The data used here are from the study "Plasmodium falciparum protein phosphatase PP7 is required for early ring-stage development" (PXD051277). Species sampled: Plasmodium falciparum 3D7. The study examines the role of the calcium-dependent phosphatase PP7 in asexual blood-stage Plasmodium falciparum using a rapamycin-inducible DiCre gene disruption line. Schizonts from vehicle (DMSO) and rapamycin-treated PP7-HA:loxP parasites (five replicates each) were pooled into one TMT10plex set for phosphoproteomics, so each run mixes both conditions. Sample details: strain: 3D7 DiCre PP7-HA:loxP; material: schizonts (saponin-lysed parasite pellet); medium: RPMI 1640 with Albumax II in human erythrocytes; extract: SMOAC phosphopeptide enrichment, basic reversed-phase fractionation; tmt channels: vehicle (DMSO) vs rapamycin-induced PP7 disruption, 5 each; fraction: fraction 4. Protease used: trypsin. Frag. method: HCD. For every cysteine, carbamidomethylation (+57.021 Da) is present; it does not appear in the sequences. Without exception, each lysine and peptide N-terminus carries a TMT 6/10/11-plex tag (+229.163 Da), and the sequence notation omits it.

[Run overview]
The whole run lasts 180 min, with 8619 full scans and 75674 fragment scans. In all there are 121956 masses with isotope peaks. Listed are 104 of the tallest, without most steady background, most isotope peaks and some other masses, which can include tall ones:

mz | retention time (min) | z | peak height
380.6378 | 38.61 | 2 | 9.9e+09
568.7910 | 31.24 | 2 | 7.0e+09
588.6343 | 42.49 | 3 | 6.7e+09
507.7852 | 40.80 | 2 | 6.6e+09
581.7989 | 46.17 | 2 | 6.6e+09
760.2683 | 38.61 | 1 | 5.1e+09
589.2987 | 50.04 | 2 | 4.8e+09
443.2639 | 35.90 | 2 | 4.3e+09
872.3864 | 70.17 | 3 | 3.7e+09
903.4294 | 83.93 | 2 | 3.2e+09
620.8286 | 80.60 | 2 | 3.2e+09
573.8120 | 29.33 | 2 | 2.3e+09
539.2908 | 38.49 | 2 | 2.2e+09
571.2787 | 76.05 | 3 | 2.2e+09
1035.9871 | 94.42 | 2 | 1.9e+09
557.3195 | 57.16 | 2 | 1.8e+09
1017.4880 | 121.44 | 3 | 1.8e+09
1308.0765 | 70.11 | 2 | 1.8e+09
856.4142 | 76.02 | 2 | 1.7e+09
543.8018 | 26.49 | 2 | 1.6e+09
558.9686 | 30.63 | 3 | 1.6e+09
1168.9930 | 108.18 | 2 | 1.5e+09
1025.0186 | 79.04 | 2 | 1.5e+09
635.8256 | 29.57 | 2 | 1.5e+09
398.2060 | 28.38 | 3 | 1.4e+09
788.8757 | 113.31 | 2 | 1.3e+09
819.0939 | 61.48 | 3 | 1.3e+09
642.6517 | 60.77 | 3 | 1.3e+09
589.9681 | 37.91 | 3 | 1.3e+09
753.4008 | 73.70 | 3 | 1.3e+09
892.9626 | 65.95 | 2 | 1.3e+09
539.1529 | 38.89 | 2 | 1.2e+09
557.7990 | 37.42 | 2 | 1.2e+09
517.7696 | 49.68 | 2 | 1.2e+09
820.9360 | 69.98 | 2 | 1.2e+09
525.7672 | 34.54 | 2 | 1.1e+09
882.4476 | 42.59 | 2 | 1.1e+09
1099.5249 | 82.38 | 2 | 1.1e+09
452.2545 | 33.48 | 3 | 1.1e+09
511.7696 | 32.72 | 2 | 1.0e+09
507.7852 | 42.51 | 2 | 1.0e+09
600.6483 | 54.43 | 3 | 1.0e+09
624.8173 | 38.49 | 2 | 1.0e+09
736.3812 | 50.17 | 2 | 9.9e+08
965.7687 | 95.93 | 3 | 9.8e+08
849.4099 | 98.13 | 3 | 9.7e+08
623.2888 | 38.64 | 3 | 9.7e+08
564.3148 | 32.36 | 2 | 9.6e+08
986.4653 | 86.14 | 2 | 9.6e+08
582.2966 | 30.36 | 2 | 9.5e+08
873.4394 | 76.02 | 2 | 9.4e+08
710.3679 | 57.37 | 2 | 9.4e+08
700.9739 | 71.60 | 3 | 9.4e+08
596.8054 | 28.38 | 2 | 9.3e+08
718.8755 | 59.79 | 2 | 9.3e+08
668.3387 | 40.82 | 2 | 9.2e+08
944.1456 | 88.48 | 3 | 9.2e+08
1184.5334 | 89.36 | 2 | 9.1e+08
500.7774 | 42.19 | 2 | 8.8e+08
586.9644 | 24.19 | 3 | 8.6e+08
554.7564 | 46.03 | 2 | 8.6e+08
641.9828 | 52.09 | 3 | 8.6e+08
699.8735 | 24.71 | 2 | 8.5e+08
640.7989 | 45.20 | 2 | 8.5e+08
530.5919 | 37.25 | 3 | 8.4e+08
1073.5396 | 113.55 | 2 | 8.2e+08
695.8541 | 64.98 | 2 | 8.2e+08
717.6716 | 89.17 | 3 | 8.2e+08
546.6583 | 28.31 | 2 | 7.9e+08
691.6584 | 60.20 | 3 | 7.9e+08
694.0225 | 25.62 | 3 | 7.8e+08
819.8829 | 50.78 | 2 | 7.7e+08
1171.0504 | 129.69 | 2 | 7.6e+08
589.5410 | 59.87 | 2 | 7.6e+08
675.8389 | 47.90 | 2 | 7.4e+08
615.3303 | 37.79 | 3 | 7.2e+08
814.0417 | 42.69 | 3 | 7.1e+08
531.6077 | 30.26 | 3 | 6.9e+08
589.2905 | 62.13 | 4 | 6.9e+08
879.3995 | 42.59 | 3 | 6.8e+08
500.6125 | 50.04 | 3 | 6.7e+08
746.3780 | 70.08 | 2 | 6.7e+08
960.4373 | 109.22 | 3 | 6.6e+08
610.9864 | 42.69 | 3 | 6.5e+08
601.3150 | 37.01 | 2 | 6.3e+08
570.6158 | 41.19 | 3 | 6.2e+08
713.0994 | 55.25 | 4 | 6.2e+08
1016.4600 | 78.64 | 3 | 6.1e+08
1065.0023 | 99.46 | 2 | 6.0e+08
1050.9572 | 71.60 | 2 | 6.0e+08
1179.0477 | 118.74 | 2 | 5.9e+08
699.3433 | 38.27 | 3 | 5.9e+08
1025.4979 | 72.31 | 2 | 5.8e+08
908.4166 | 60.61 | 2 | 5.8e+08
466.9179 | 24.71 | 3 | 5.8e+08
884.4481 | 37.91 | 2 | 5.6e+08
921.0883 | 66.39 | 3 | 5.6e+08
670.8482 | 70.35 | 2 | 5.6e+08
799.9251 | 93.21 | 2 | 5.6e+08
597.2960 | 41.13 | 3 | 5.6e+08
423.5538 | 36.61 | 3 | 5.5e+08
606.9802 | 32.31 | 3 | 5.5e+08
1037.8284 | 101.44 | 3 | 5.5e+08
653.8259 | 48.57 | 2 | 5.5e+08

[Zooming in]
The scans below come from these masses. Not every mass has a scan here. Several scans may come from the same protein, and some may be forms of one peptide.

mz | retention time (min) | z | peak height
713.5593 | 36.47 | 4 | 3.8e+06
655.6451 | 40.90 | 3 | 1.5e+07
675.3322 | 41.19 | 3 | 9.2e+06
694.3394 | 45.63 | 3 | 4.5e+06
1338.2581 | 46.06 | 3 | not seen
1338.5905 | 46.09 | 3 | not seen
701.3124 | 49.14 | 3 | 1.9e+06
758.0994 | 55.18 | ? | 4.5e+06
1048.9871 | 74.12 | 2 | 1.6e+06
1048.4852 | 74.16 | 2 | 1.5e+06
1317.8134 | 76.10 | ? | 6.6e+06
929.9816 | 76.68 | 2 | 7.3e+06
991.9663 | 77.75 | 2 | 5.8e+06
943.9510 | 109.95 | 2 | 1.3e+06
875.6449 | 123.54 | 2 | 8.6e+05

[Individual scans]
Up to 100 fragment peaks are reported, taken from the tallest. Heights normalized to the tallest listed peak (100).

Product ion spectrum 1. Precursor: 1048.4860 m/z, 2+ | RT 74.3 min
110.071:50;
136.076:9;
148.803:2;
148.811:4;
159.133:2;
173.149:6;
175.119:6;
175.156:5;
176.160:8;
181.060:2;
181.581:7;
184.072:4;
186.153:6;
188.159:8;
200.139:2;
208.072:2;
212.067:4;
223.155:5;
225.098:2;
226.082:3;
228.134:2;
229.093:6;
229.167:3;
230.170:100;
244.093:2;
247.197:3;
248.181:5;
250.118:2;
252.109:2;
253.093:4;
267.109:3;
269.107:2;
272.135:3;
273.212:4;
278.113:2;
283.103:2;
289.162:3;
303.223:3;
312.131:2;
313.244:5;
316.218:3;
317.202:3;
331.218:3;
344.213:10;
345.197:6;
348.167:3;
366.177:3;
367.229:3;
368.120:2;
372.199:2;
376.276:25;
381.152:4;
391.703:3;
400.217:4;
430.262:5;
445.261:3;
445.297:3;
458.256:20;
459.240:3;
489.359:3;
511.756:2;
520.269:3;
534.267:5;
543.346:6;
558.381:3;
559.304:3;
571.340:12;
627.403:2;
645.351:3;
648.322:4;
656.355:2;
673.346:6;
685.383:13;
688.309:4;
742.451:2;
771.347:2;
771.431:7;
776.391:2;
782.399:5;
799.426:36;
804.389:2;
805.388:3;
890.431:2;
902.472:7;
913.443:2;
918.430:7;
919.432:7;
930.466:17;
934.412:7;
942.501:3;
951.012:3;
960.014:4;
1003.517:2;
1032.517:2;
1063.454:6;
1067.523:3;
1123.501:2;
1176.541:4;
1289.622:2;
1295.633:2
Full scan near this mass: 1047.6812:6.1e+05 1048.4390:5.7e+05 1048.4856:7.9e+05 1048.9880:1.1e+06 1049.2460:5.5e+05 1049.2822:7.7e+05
Hits:
1. TNNNMNIQNS[Phospho]IS[Phospho]K (fairly confident, 90%)
Source protein: CCR4 domain-containing protein 1, putative (PF3D7_0519500, Q8I3R5)
Labelled peaks:
230.170 → whole tag
303.223 → a1
331.218 → b1
376.276 → y1
445.261 → b2
445.297 → y2-H3PO4
558.381 → y3-H3PO4
559.304 → b3
645.351 → a4
656.355 → y3
673.346 → b4
776.391 → a5
804.389 → b5
890.431 → a6
918.430 → b6
919.432 → b6+i

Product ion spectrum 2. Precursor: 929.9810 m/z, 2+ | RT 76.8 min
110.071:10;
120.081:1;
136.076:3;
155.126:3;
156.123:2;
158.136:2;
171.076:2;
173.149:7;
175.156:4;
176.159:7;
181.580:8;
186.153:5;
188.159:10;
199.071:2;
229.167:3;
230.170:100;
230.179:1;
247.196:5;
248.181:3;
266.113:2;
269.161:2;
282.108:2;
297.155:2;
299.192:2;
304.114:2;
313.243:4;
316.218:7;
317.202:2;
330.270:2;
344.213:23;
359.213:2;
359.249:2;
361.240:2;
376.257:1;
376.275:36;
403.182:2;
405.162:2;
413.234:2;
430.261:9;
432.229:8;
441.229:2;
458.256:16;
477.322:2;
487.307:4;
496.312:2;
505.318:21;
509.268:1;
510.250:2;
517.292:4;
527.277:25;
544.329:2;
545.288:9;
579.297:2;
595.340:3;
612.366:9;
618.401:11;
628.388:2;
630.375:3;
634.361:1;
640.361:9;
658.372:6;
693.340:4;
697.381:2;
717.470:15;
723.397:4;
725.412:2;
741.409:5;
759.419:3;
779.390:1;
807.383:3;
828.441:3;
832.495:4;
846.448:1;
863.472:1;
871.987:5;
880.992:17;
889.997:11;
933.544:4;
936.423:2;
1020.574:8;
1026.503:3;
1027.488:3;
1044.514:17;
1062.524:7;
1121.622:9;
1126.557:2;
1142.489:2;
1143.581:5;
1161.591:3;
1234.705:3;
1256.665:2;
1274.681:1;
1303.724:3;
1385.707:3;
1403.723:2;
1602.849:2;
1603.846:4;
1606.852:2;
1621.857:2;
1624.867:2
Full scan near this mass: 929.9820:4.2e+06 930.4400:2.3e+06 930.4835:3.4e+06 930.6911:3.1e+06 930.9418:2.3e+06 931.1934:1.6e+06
Hits:
1. NNS[Phospho]ITSTDVIEK (leaning, 80%)
2. NNSIT[Phospho]STDVIEK (doubtful, 15%)
3. NNSITS[Phospho]TDVIEK (doubtful, 5%)
Same sequence; the site is what is uncertain.
Source protein: CCR4 domain-containing protein 1, putative (PF3D7_0519500, Q8I3R5)
Labelled peaks (best match):
230.170 → whole tag
304.114 → int. STD
316.218 → a1
344.213 → b1
359.249 → y1-NH3
376.275 → y1
403.182 → int. STDV
405.162 → int. TSTD
430.261 → a2
441.229 → b2-NH3
458.256 → b2
487.307 → y2-H2O
505.318 → y2
527.277 → b3-H3PO4
618.401 → y3
640.361 → b4-H3PO4
717.470 → y4
741.409 → b5-H3PO4
828.441 → b6-H3PO4
832.495 → y5
880.992 → parent-H3PO4^2
933.544 → y6
1020.574 → y7
1044.514 → b8-H3PO4
1121.622 → y8
1142.489 → b8
1143.581 → b9-H3PO4
1234.705 → y9
1256.665 → b10-H3PO4
1303.724 → y10-H3PO4
1385.707 → b11-H3PO4

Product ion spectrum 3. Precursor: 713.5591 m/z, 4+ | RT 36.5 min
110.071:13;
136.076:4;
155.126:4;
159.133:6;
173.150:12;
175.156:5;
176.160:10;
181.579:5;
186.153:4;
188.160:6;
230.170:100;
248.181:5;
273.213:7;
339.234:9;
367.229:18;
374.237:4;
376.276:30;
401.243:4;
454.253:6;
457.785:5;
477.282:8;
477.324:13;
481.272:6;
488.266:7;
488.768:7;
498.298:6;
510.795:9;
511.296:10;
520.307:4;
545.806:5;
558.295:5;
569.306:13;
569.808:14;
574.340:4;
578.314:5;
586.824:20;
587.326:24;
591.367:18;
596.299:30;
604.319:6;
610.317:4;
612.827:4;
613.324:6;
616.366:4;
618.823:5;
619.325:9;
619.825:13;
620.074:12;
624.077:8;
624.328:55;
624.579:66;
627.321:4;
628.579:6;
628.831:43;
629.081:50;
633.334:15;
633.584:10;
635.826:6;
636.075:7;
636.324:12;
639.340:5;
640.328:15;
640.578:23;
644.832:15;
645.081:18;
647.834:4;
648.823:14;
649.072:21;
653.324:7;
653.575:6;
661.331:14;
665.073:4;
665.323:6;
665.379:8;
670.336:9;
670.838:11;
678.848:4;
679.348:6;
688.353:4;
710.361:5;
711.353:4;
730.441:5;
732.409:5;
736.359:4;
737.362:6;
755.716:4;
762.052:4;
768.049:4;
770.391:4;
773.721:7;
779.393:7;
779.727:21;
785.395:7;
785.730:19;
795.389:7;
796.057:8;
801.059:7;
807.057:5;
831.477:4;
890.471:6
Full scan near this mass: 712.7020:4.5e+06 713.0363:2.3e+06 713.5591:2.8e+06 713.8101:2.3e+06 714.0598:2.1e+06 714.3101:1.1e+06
Hits:
1. HNDKS[Phospho]DS[Phospho]DM[Oxidation]S[Phospho]ICRNTK (fairly confident, 90%)
Source protein: Pre-mRNA-splicing factor CWC26, putative (PF3D7_1246600, Q8I4W6)
Labelled peaks:
110.071 → imm(H)
230.170 → whole tag
339.234 → a1
367.229 → b1
374.237 → y4^2
376.276 → y1
454.253 → y5^2
477.282 → b4^2
477.324 → y2
481.272 → b2
510.795 → y6^2
511.296 → y6^2+i
569.306 → b6-H3PO4^2
569.808 → b6-H3PO4^2+i
574.340 → y3-NH3
591.367 → y3
596.299 → b3
618.823 → y8-H3PO4^2
730.441 → y4-NH3
890.471 → y5-NH3

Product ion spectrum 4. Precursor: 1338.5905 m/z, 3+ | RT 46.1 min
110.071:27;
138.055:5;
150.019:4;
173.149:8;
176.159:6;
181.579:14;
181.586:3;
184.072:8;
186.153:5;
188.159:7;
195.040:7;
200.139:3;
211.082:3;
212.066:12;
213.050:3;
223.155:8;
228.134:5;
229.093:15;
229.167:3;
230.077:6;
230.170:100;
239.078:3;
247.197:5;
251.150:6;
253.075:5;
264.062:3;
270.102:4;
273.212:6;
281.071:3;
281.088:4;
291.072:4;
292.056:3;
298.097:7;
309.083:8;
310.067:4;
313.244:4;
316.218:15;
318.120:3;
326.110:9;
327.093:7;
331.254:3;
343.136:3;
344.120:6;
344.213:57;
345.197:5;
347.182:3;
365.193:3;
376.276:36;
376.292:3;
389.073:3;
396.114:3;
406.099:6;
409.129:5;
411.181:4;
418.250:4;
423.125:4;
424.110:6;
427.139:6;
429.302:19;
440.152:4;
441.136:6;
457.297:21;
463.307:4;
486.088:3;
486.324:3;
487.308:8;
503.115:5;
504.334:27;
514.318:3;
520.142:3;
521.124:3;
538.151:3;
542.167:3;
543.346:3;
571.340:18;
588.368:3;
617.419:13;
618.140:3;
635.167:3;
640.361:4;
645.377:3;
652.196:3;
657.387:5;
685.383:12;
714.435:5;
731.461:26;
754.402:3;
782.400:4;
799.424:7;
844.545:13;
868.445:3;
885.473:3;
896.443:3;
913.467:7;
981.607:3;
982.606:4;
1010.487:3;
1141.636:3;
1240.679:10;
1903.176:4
Hits:
1. NINNNNNNDN[Deamidated]NNNNDNNNNNNDECHINIQK selected as M+2 (doubtful, 10%)
2. NINNNNNNDNNNNNDN[Deamidated]NNNNNDECHINIQK selected as M+2 (doubtful, 10%)
3. NINNNNNNDNNNNN[Deamidated]DNNNNNNDECHINIQK selected as M+2 (doubtful, 10%)
4. NINNNNNNDNNNN[Deamidated]NDNNNNNNDECHINIQK selected as M+2 (doubtful, 5%)
Source protein: CCR4 domain-containing protein 1, putative (PF3D7_0519500, Q8I3R5), if the peptide is right
Labelled peaks (best match):
110.071 → imm(H)
200.139 → int. IN-CO
223.155 → int. HI-CO
228.134 → int. IN
229.093 → int. NN
230.077 → int. ND
230.170 → whole tag
251.150 → int. HI
270.102 → int. CH-CO
298.097 → int. CH
316.218 → a1
343.136 → int. NNN
344.120 → int. NND
344.213 → b1
365.193 → int. HIN
376.276 → y1
409.129 → int. ECH-H2O
411.181 → int. CHI
427.139 → int. ECH
429.302 → a2
457.297 → b2
486.324 → y2-H2O
487.308 → y2-NH3
504.334 → y2
542.167 → int. DECH
543.346 → a3
571.340 → b3
617.419 → y3
657.387 → a4
685.383 → b4
714.435 → y4-NH3
731.461 → y4
782.400 → b5-NH3
799.424 → b5
844.545 → y5
885.473 → a6
896.443 → b6-NH3
913.467 → b6
981.607 → y6
982.606 → y6+i
1010.487 → b7-NH3
1141.636 → y7

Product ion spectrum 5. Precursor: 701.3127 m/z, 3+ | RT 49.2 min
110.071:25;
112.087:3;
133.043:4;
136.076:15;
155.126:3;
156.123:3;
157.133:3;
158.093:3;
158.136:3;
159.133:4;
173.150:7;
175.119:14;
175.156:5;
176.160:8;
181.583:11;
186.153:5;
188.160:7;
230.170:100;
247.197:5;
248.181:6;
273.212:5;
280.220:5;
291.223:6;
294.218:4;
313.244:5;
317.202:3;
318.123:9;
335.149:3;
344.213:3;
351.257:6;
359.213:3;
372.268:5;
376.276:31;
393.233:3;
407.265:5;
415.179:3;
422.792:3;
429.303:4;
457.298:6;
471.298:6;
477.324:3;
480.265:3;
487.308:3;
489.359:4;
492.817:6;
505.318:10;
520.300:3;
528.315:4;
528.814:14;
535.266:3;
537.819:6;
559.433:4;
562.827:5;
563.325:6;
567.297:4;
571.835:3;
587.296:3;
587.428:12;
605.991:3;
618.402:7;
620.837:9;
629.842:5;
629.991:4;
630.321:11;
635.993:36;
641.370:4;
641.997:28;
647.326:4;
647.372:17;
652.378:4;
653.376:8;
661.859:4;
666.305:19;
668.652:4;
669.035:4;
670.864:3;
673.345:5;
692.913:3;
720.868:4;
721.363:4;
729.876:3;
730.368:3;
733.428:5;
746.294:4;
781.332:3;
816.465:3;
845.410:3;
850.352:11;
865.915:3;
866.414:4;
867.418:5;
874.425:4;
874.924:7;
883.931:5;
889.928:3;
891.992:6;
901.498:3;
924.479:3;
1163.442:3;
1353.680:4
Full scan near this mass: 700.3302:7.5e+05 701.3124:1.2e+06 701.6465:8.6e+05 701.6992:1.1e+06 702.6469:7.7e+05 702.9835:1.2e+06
Hits:
1. KRES[Phospho]DS[Phospho]DMSICR (confident, 99%)
Source protein: Pre-mRNA-splicing factor CWC26, putative (PF3D7_1246600, Q8I4W6)
Labelled peaks:
112.087 → imm(R-NH3)
133.043 → imm(C(cam))
158.093 → y1-NH3
175.119 → y1
230.170 → whole tag
294.218 → b1^2
318.123 → y2-NH3
335.149 → y2
372.268 → b2^2
471.298 → b4-H3PO4^2
528.814 → b5-H3PO4^2
535.266 → y4
559.433 → a1
587.428 → b1
666.305 → y5
668.652 → parent-H3PO4^3
781.332 → y6
850.352 → y7-H3PO4

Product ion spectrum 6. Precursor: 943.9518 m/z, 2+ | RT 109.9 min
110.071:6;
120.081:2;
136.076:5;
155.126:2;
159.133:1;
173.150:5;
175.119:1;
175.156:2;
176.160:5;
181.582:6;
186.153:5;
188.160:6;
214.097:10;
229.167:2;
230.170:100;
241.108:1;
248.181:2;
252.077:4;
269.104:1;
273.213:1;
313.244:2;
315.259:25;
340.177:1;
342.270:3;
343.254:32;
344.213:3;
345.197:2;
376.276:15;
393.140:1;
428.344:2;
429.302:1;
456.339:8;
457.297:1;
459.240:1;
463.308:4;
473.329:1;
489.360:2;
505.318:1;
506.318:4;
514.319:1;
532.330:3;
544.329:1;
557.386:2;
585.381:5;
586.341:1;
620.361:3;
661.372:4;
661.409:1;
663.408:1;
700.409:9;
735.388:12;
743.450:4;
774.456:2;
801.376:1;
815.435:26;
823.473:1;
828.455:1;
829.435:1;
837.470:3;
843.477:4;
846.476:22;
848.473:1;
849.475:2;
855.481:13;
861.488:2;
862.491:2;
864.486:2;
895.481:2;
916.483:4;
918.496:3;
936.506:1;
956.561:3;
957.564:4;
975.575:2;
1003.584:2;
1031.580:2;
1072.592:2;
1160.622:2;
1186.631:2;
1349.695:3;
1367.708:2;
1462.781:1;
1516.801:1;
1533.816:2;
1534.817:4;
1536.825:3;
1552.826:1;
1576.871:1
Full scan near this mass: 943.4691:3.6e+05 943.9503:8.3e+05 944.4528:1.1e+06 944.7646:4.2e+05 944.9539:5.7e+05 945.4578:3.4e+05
Hits:
1. IYNDIS[Phospho]IES[Phospho]SK (fairly confident, 95%)
Source protein: CCR4 domain-containing protein 1, putative (PF3D7_0519500, Q8I3R5)
Labelled peaks:
136.076 → imm(Y)
230.170 → whole tag
315.259 → a1
343.254 → b1
376.276 → y1
393.140 → int. YND
463.308 → y2
506.318 → b2
532.330 → y3-H3PO4
620.361 → b3
661.372 → y4-H3PO4
735.388 → b4
774.456 → y5-H3PO4
848.473 → b5

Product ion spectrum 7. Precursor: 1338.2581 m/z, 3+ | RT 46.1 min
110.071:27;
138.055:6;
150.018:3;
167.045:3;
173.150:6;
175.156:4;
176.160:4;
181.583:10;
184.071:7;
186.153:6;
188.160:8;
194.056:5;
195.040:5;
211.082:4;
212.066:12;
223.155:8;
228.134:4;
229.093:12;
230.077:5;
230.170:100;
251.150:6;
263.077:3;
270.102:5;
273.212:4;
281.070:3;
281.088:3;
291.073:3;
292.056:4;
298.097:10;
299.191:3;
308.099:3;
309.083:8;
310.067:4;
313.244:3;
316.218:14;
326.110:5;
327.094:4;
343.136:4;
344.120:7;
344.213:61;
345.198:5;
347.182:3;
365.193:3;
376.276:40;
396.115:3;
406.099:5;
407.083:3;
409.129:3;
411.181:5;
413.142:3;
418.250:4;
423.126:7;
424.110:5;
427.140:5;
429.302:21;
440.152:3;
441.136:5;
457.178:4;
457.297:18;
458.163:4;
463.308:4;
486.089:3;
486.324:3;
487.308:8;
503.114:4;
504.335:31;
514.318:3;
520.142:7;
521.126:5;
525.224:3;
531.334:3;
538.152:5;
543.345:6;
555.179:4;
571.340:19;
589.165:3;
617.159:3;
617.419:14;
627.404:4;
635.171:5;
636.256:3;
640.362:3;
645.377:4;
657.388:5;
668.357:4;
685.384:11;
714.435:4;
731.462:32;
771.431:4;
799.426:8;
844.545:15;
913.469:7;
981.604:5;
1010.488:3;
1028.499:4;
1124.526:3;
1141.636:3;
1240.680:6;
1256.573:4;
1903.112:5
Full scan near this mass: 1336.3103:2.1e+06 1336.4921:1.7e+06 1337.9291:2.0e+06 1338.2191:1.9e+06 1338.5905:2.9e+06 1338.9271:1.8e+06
Hits:
1. NINNNNNNDNNNNNDN[Deamidated]NNNNNDECHINIQK selected as M+1 (doubtful, 10%)
2. NINNNNNNDNNNNN[Deamidated]DNNNNNNDECHINIQK selected as M+1 (doubtful, 10%)
3. NINNNNN[Deamidated]NDNNNNNDNNNNNNDECHINIQK selected as M+1 (doubtful, 10%)
4. NINNNNNNDNNNN[Deamidated]NDNNNNNNDECHINIQK selected as M+1 (doubtful, 5%)
Source protein: CCR4 domain-containing protein 1, putative (PF3D7_0519500, Q8I3R5), if the peptide is right
Labelled peaks (best match):
110.071 → imm(H)
223.155 → int. HI-CO
228.134 → int. IN
229.093 → int. NN
230.077 → int. ND
230.170 → whole tag
251.150 → int. HI
270.102 → int. CH-CO
298.097 → int. CH
316.218 → a1
343.136 → int. NNN
344.120 → int. NND
344.213 → b1
365.193 → int. HIN
376.276 → y1
409.129 → int. ECH-H2O
411.181 → int. CHI
427.140 → int. ECH
429.302 → a2
457.178 → int. NNNN
457.297 → b2
458.163 → int. NNND
486.324 → y2-H2O
487.308 → y2-NH3
504.335 → y2
525.224 → int. CHIN
543.345 → a3
571.340 → b3
617.419 → y3
657.388 → a4
668.357 → b4-NH3
685.384 → b4
714.435 → y4-NH3
731.462 → y4
771.431 → a5
799.426 → b5
844.545 → y5
913.469 → b6
981.604 → y6
1010.488 → b7-NH3
1124.526 → b8-NH3
1141.636 → y7
1256.573 → b9

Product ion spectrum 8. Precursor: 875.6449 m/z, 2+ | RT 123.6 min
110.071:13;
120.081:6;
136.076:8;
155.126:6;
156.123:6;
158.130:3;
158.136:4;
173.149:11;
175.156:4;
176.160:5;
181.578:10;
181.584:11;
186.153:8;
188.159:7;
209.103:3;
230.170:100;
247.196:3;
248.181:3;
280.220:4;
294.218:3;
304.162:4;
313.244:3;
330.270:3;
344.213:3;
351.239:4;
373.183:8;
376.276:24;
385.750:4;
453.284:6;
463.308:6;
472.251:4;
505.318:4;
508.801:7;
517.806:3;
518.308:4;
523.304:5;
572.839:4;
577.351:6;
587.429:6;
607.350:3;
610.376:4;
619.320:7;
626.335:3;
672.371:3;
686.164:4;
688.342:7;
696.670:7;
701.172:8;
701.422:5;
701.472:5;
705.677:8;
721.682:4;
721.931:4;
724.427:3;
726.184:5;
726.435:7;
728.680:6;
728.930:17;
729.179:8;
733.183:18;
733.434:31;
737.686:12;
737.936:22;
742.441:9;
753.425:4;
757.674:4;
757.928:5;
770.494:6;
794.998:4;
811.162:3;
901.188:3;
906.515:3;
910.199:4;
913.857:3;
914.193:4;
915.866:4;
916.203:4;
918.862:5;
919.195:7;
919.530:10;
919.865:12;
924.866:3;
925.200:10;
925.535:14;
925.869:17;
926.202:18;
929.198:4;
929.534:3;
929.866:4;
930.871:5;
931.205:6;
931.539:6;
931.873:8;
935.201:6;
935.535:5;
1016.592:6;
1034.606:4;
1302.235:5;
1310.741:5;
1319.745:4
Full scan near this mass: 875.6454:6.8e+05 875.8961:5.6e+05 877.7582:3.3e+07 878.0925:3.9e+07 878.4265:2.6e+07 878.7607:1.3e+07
Hits: unknown

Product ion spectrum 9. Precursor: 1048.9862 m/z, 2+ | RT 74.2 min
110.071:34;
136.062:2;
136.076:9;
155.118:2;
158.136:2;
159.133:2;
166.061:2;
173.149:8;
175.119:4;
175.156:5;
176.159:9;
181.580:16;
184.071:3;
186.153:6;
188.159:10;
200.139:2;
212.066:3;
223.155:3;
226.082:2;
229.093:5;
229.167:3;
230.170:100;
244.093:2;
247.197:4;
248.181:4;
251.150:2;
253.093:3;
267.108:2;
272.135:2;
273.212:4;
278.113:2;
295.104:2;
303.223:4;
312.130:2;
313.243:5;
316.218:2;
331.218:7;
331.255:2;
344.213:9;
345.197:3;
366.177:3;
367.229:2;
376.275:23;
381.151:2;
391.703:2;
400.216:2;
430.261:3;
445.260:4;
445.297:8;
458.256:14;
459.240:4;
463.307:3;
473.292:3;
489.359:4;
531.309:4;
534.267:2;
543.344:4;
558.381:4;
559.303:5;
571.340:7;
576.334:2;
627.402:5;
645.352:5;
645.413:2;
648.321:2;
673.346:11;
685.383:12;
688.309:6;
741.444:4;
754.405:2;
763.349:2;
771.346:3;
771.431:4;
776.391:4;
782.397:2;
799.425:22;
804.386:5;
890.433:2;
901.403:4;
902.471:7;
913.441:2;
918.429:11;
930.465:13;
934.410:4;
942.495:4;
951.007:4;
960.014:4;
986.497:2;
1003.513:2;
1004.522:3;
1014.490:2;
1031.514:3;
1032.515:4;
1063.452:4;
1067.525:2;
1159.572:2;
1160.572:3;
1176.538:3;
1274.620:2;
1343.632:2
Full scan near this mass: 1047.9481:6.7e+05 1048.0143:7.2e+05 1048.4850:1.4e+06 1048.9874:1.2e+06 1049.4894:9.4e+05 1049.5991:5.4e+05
Hits:
1. TNNNMNIQNS[Phospho]IS[Phospho]K selected as M+1 (fairly confident, 95%)
Source protein: CCR4 domain-containing protein 1, putative (PF3D7_0519500, Q8I3R5)
Labelled peaks:
230.170 → whole tag
303.223 → a1
331.218 → b1
376.275 → y1
445.260 → b2
445.297 → y2-H3PO4
531.309 → a3
558.381 → y3-H3PO4
559.303 → b3
645.352 → a4
673.346 → b4
776.391 → a5
804.386 → b5
890.433 → a6
901.403 → b6-NH3
918.429 → b6
1003.513 → a7
1004.522 → a7+i
1014.490 → b7-NH3
1031.514 → b7
1032.515 → b7+i
1159.572 → b8
1160.572 → b8+i

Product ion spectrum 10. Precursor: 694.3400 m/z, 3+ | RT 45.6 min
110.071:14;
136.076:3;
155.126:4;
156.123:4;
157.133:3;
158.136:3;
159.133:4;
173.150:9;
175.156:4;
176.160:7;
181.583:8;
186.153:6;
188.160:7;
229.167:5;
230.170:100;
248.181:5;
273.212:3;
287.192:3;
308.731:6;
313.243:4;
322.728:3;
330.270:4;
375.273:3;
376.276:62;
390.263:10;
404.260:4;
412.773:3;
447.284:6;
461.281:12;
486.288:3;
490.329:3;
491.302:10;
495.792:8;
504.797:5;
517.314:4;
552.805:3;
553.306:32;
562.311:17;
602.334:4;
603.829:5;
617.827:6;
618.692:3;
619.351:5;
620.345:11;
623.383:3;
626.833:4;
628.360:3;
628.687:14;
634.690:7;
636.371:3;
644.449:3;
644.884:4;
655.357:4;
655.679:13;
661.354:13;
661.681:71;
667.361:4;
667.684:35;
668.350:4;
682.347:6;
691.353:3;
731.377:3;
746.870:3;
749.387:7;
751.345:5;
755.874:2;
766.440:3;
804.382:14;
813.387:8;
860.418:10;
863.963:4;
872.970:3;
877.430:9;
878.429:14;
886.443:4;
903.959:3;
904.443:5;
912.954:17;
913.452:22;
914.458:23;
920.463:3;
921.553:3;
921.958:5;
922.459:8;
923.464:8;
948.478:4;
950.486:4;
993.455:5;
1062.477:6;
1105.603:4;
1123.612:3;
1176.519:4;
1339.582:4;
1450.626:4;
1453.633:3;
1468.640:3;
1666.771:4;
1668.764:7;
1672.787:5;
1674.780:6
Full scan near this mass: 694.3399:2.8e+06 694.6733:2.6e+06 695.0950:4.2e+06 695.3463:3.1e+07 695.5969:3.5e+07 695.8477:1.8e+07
Hits:
1. GKYNS[Phospho]DEEEDK (confident, 99%)
Source protein: Pre-mRNA-splicing factor CWC26, putative (PF3D7_1246600, Q8I4W6)
Labelled peaks:
136.076 → imm(Y)
230.170 → whole tag
287.192 → b1
322.728 → b2^2
376.276 → y1
404.260 → b3^2
461.281 → b4^2
491.302 → y2
495.792 → b5-H3PO4^2
553.306 → b6-H3PO4^2
602.334 → y3-H2O
617.827 → b7-H3PO4^2
620.345 → y3
644.449 → b2
661.681 → parent-H3PO4^3
682.347 → b8-H3PO4^2
731.377 → y4-H2O
746.870 → b9-H3PO4^2
749.387 → y4
804.382 → b10-H3PO4^2
860.418 → y5-H2O
878.429 → y5
921.553 → b4
993.455 → y6
1062.477 → y7-H3PO4
1105.603 → b6-H3PO4
1176.519 → y8-H3PO4
1339.582 → y9-H3PO4

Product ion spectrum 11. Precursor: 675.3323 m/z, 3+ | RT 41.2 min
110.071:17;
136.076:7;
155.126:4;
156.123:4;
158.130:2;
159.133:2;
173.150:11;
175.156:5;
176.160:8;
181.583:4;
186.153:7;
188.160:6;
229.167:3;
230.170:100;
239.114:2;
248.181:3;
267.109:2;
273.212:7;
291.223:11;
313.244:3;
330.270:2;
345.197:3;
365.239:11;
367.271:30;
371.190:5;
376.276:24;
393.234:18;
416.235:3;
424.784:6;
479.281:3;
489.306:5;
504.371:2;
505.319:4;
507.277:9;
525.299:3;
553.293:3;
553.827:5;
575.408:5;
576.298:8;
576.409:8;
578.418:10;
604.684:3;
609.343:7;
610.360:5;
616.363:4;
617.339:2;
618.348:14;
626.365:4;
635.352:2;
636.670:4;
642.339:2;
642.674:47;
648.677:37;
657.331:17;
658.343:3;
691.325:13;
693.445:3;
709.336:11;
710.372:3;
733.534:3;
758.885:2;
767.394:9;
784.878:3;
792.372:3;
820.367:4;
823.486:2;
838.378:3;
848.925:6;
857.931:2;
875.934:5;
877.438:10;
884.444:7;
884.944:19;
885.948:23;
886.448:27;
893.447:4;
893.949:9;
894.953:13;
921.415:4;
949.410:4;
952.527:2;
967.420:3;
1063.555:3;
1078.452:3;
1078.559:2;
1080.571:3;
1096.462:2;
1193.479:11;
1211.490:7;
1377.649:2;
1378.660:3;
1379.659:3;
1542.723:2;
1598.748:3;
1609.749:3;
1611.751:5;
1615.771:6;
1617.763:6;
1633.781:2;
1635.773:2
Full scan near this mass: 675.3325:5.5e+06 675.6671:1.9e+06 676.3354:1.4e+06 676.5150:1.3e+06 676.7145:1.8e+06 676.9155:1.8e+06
Hits:
1. YNS[Phospho]DEEEDKK (confident, 99%)
Source protein: Pre-mRNA-splicing factor CWC26, putative (PF3D7_1246600, Q8I4W6)
Labelled peaks:
136.076 → imm(Y)
230.170 → whole tag
365.239 → a1
367.271 → y2^2
376.276 → y1
393.234 → b1
424.784 → y3^2
479.281 → a2
489.306 → y4^2
507.277 → b2
553.827 → y5^2
576.298 → b3-H3PO4
609.343 → y6-H2O^2
618.348 → y6^2
642.674 → parent-H3PO4^3
691.325 → b4-H3PO4
710.372 → y8-H3PO4^2
733.534 → y2
767.394 → y9-H3PO4^2
820.367 → b5-H3PO4
949.410 → b6-H3PO4
1078.452 → b7-H3PO4
1193.479 → b8-H3PO4

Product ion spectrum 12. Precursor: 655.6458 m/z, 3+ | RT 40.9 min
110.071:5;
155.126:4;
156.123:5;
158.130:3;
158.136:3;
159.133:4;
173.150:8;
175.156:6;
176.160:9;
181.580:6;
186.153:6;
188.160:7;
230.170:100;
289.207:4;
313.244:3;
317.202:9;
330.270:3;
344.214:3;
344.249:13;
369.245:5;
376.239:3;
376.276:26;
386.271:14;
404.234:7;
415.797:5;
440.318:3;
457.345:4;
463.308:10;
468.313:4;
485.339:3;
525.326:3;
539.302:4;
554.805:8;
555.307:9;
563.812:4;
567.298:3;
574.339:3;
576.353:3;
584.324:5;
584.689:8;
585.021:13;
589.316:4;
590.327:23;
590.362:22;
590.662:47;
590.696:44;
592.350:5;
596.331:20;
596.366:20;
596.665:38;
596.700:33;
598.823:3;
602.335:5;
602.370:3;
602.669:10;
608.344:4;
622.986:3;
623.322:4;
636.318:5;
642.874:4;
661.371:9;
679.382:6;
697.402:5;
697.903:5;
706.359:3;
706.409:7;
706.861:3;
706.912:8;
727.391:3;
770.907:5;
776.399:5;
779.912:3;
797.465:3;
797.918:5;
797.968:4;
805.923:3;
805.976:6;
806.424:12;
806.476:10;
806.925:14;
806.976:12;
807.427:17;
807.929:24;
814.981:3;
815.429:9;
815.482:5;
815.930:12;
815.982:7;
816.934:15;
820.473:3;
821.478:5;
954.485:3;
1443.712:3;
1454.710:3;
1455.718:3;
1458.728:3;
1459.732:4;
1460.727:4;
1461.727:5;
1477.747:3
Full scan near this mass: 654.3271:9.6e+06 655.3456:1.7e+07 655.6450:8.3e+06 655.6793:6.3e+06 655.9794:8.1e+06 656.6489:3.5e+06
Hits:
1. SSYS[Phospho]KDS[Phospho]ESK (fairly confident, 90%)
Source protein: Pre-mRNA-splicing factor CWC26, putative (PF3D7_1246600, Q8I4W6)
Labelled peaks:
230.170 → whole tag
289.207 → a1
317.202 → b1
376.239 → a2
376.276 → y1
404.234 → b2
463.308 → y2
539.302 → a3
554.805 → b6-H3PO4^2
555.307 → b6-H3PO4^2+i
567.298 → b3
574.339 → y3-H2O
592.350 → y3
622.986 → parent-H3PO4^3
623.322 → parent-H3PO4^3+i
636.318 → b4-H3PO4
661.371 → y4-H3PO4
776.399 → y5-H3PO4

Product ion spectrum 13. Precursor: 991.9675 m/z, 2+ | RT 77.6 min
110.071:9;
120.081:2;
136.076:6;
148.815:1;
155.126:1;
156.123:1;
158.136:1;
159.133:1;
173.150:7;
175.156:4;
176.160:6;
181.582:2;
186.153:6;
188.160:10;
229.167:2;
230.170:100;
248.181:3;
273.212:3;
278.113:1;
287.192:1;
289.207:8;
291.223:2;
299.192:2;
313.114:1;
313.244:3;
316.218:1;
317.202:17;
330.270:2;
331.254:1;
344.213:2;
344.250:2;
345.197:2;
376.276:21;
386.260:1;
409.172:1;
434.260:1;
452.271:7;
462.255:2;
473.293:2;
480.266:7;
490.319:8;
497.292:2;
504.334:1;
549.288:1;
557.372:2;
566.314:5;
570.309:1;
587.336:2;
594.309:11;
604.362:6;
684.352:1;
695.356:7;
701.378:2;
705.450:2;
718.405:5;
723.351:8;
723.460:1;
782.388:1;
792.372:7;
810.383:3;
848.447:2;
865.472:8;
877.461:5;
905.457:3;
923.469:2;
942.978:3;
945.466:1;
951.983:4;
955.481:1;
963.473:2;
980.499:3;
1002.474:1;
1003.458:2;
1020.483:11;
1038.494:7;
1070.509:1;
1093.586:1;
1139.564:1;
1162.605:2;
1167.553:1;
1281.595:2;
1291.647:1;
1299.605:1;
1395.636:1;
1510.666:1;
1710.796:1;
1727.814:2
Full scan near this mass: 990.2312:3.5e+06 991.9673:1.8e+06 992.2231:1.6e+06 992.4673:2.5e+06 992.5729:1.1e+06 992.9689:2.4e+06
Hits:
1. SYNES[Phospho]LDFNNNK (confident, 99%)
Source protein: CCR4 domain-containing protein 1, putative (PF3D7_0519500, Q8I3R5)
Labelled peaks:
120.081 → imm(F)
136.076 → imm(Y)
230.170 → whole tag
278.113 → int. YN
289.207 → a1
317.202 → b1
376.276 → y1
452.271 → a2
462.255 → b2-H2O
473.293 → y2-NH3
480.266 → b2
490.319 → y2
566.314 → a3
587.336 → y3-NH3
594.309 → b3
604.362 → y3
695.356 → a4
701.378 → y4-NH3
718.405 → y4
723.351 → b4
792.372 → b5-H3PO4
848.447 → y5-NH3
865.472 → y5
905.457 → b6-H3PO4
942.978 → parent-H3PO4^2
963.473 → y6-NH3
980.499 → y6
1020.483 → b7-H3PO4
1093.586 → y7
1162.605 → y8-H3PO4
1167.553 → b8-H3PO4
1281.595 → b9-H3PO4
1291.647 → y9-H3PO4
1395.636 → b10-H3PO4

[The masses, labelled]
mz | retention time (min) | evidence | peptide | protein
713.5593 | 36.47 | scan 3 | HNDKS[Phospho]DS[Phospho]DM[Oxidation]S[Phospho]ICRNTK | Pre-mRNA-splicing factor CWC26, putative (Q8I4W6)
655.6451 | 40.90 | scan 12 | SSYS[Phospho]KDS[Phospho]ESK | Pre-mRNA-splicing factor CWC26, putative (Q8I4W6)
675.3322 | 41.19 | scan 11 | YNS[Phospho]DEEEDKK | Pre-mRNA-splicing factor CWC26, putative (Q8I4W6)
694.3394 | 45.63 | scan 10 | GKYNS[Phospho]DEEEDK | Pre-mRNA-splicing factor CWC26, putative (Q8I4W6)
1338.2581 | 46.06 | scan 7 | NINNNNNNDNNNNNDN[Deamidated]NNNNNDECHINIQK selected as M+1 (only a guess) | CCR4 domain-containing protein 1, putative (Q8I3R5), if the peptide is right
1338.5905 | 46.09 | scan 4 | NINNNNNNDN[Deamidated]NNNNDNNNNNNDECHINIQK selected as M+2 (only a guess) | CCR4 domain-containing protein 1, putative (Q8I3R5), if the peptide is right
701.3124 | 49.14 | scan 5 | KRES[Phospho]DS[Phospho]DMSICR | Pre-mRNA-splicing factor CWC26, putative (Q8I4W6)
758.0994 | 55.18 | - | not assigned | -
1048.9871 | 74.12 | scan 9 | TNNNMNIQNS[Phospho]IS[Phospho]K selected as M+1 | CCR4 domain-containing protein 1, putative (Q8I3R5)
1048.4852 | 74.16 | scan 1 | TNNNMNIQNS[Phospho]IS[Phospho]K | CCR4 domain-containing protein 1, putative (Q8I3R5)
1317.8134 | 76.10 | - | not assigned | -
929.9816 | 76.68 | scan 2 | NNS[Phospho]ITSTDVIEK (site uncertain) | CCR4 domain-containing protein 1, putative (Q8I3R5)
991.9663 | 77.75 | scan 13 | SYNES[Phospho]LDFNNNK | CCR4 domain-containing protein 1, putative (Q8I3R5)
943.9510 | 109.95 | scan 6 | IYNDIS[Phospho]IES[Phospho]SK | CCR4 domain-containing protein 1, putative (Q8I3R5)
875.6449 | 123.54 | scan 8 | not assigned | -

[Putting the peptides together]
- Scans 1, 2, 6, 9 and 13: 4 peptides of CCR4 domain-containing protein 1, putative (PF3D7_0519500, Q8I3R5). These scans cover residues 928-940, 1360-1371, 1682-1693 and 1934-1944 of its 2488 residues. Scans 4 and 7 may belong here too.
- Scans 3, 5, 10, 11 and 12: 5 peptides of Pre-mRNA-splicing factor CWC26, putative (PF3D7_1246600, Q8I4W6). These scans cover residues 124-135, 138-153 and 198-219 of its 390 residues.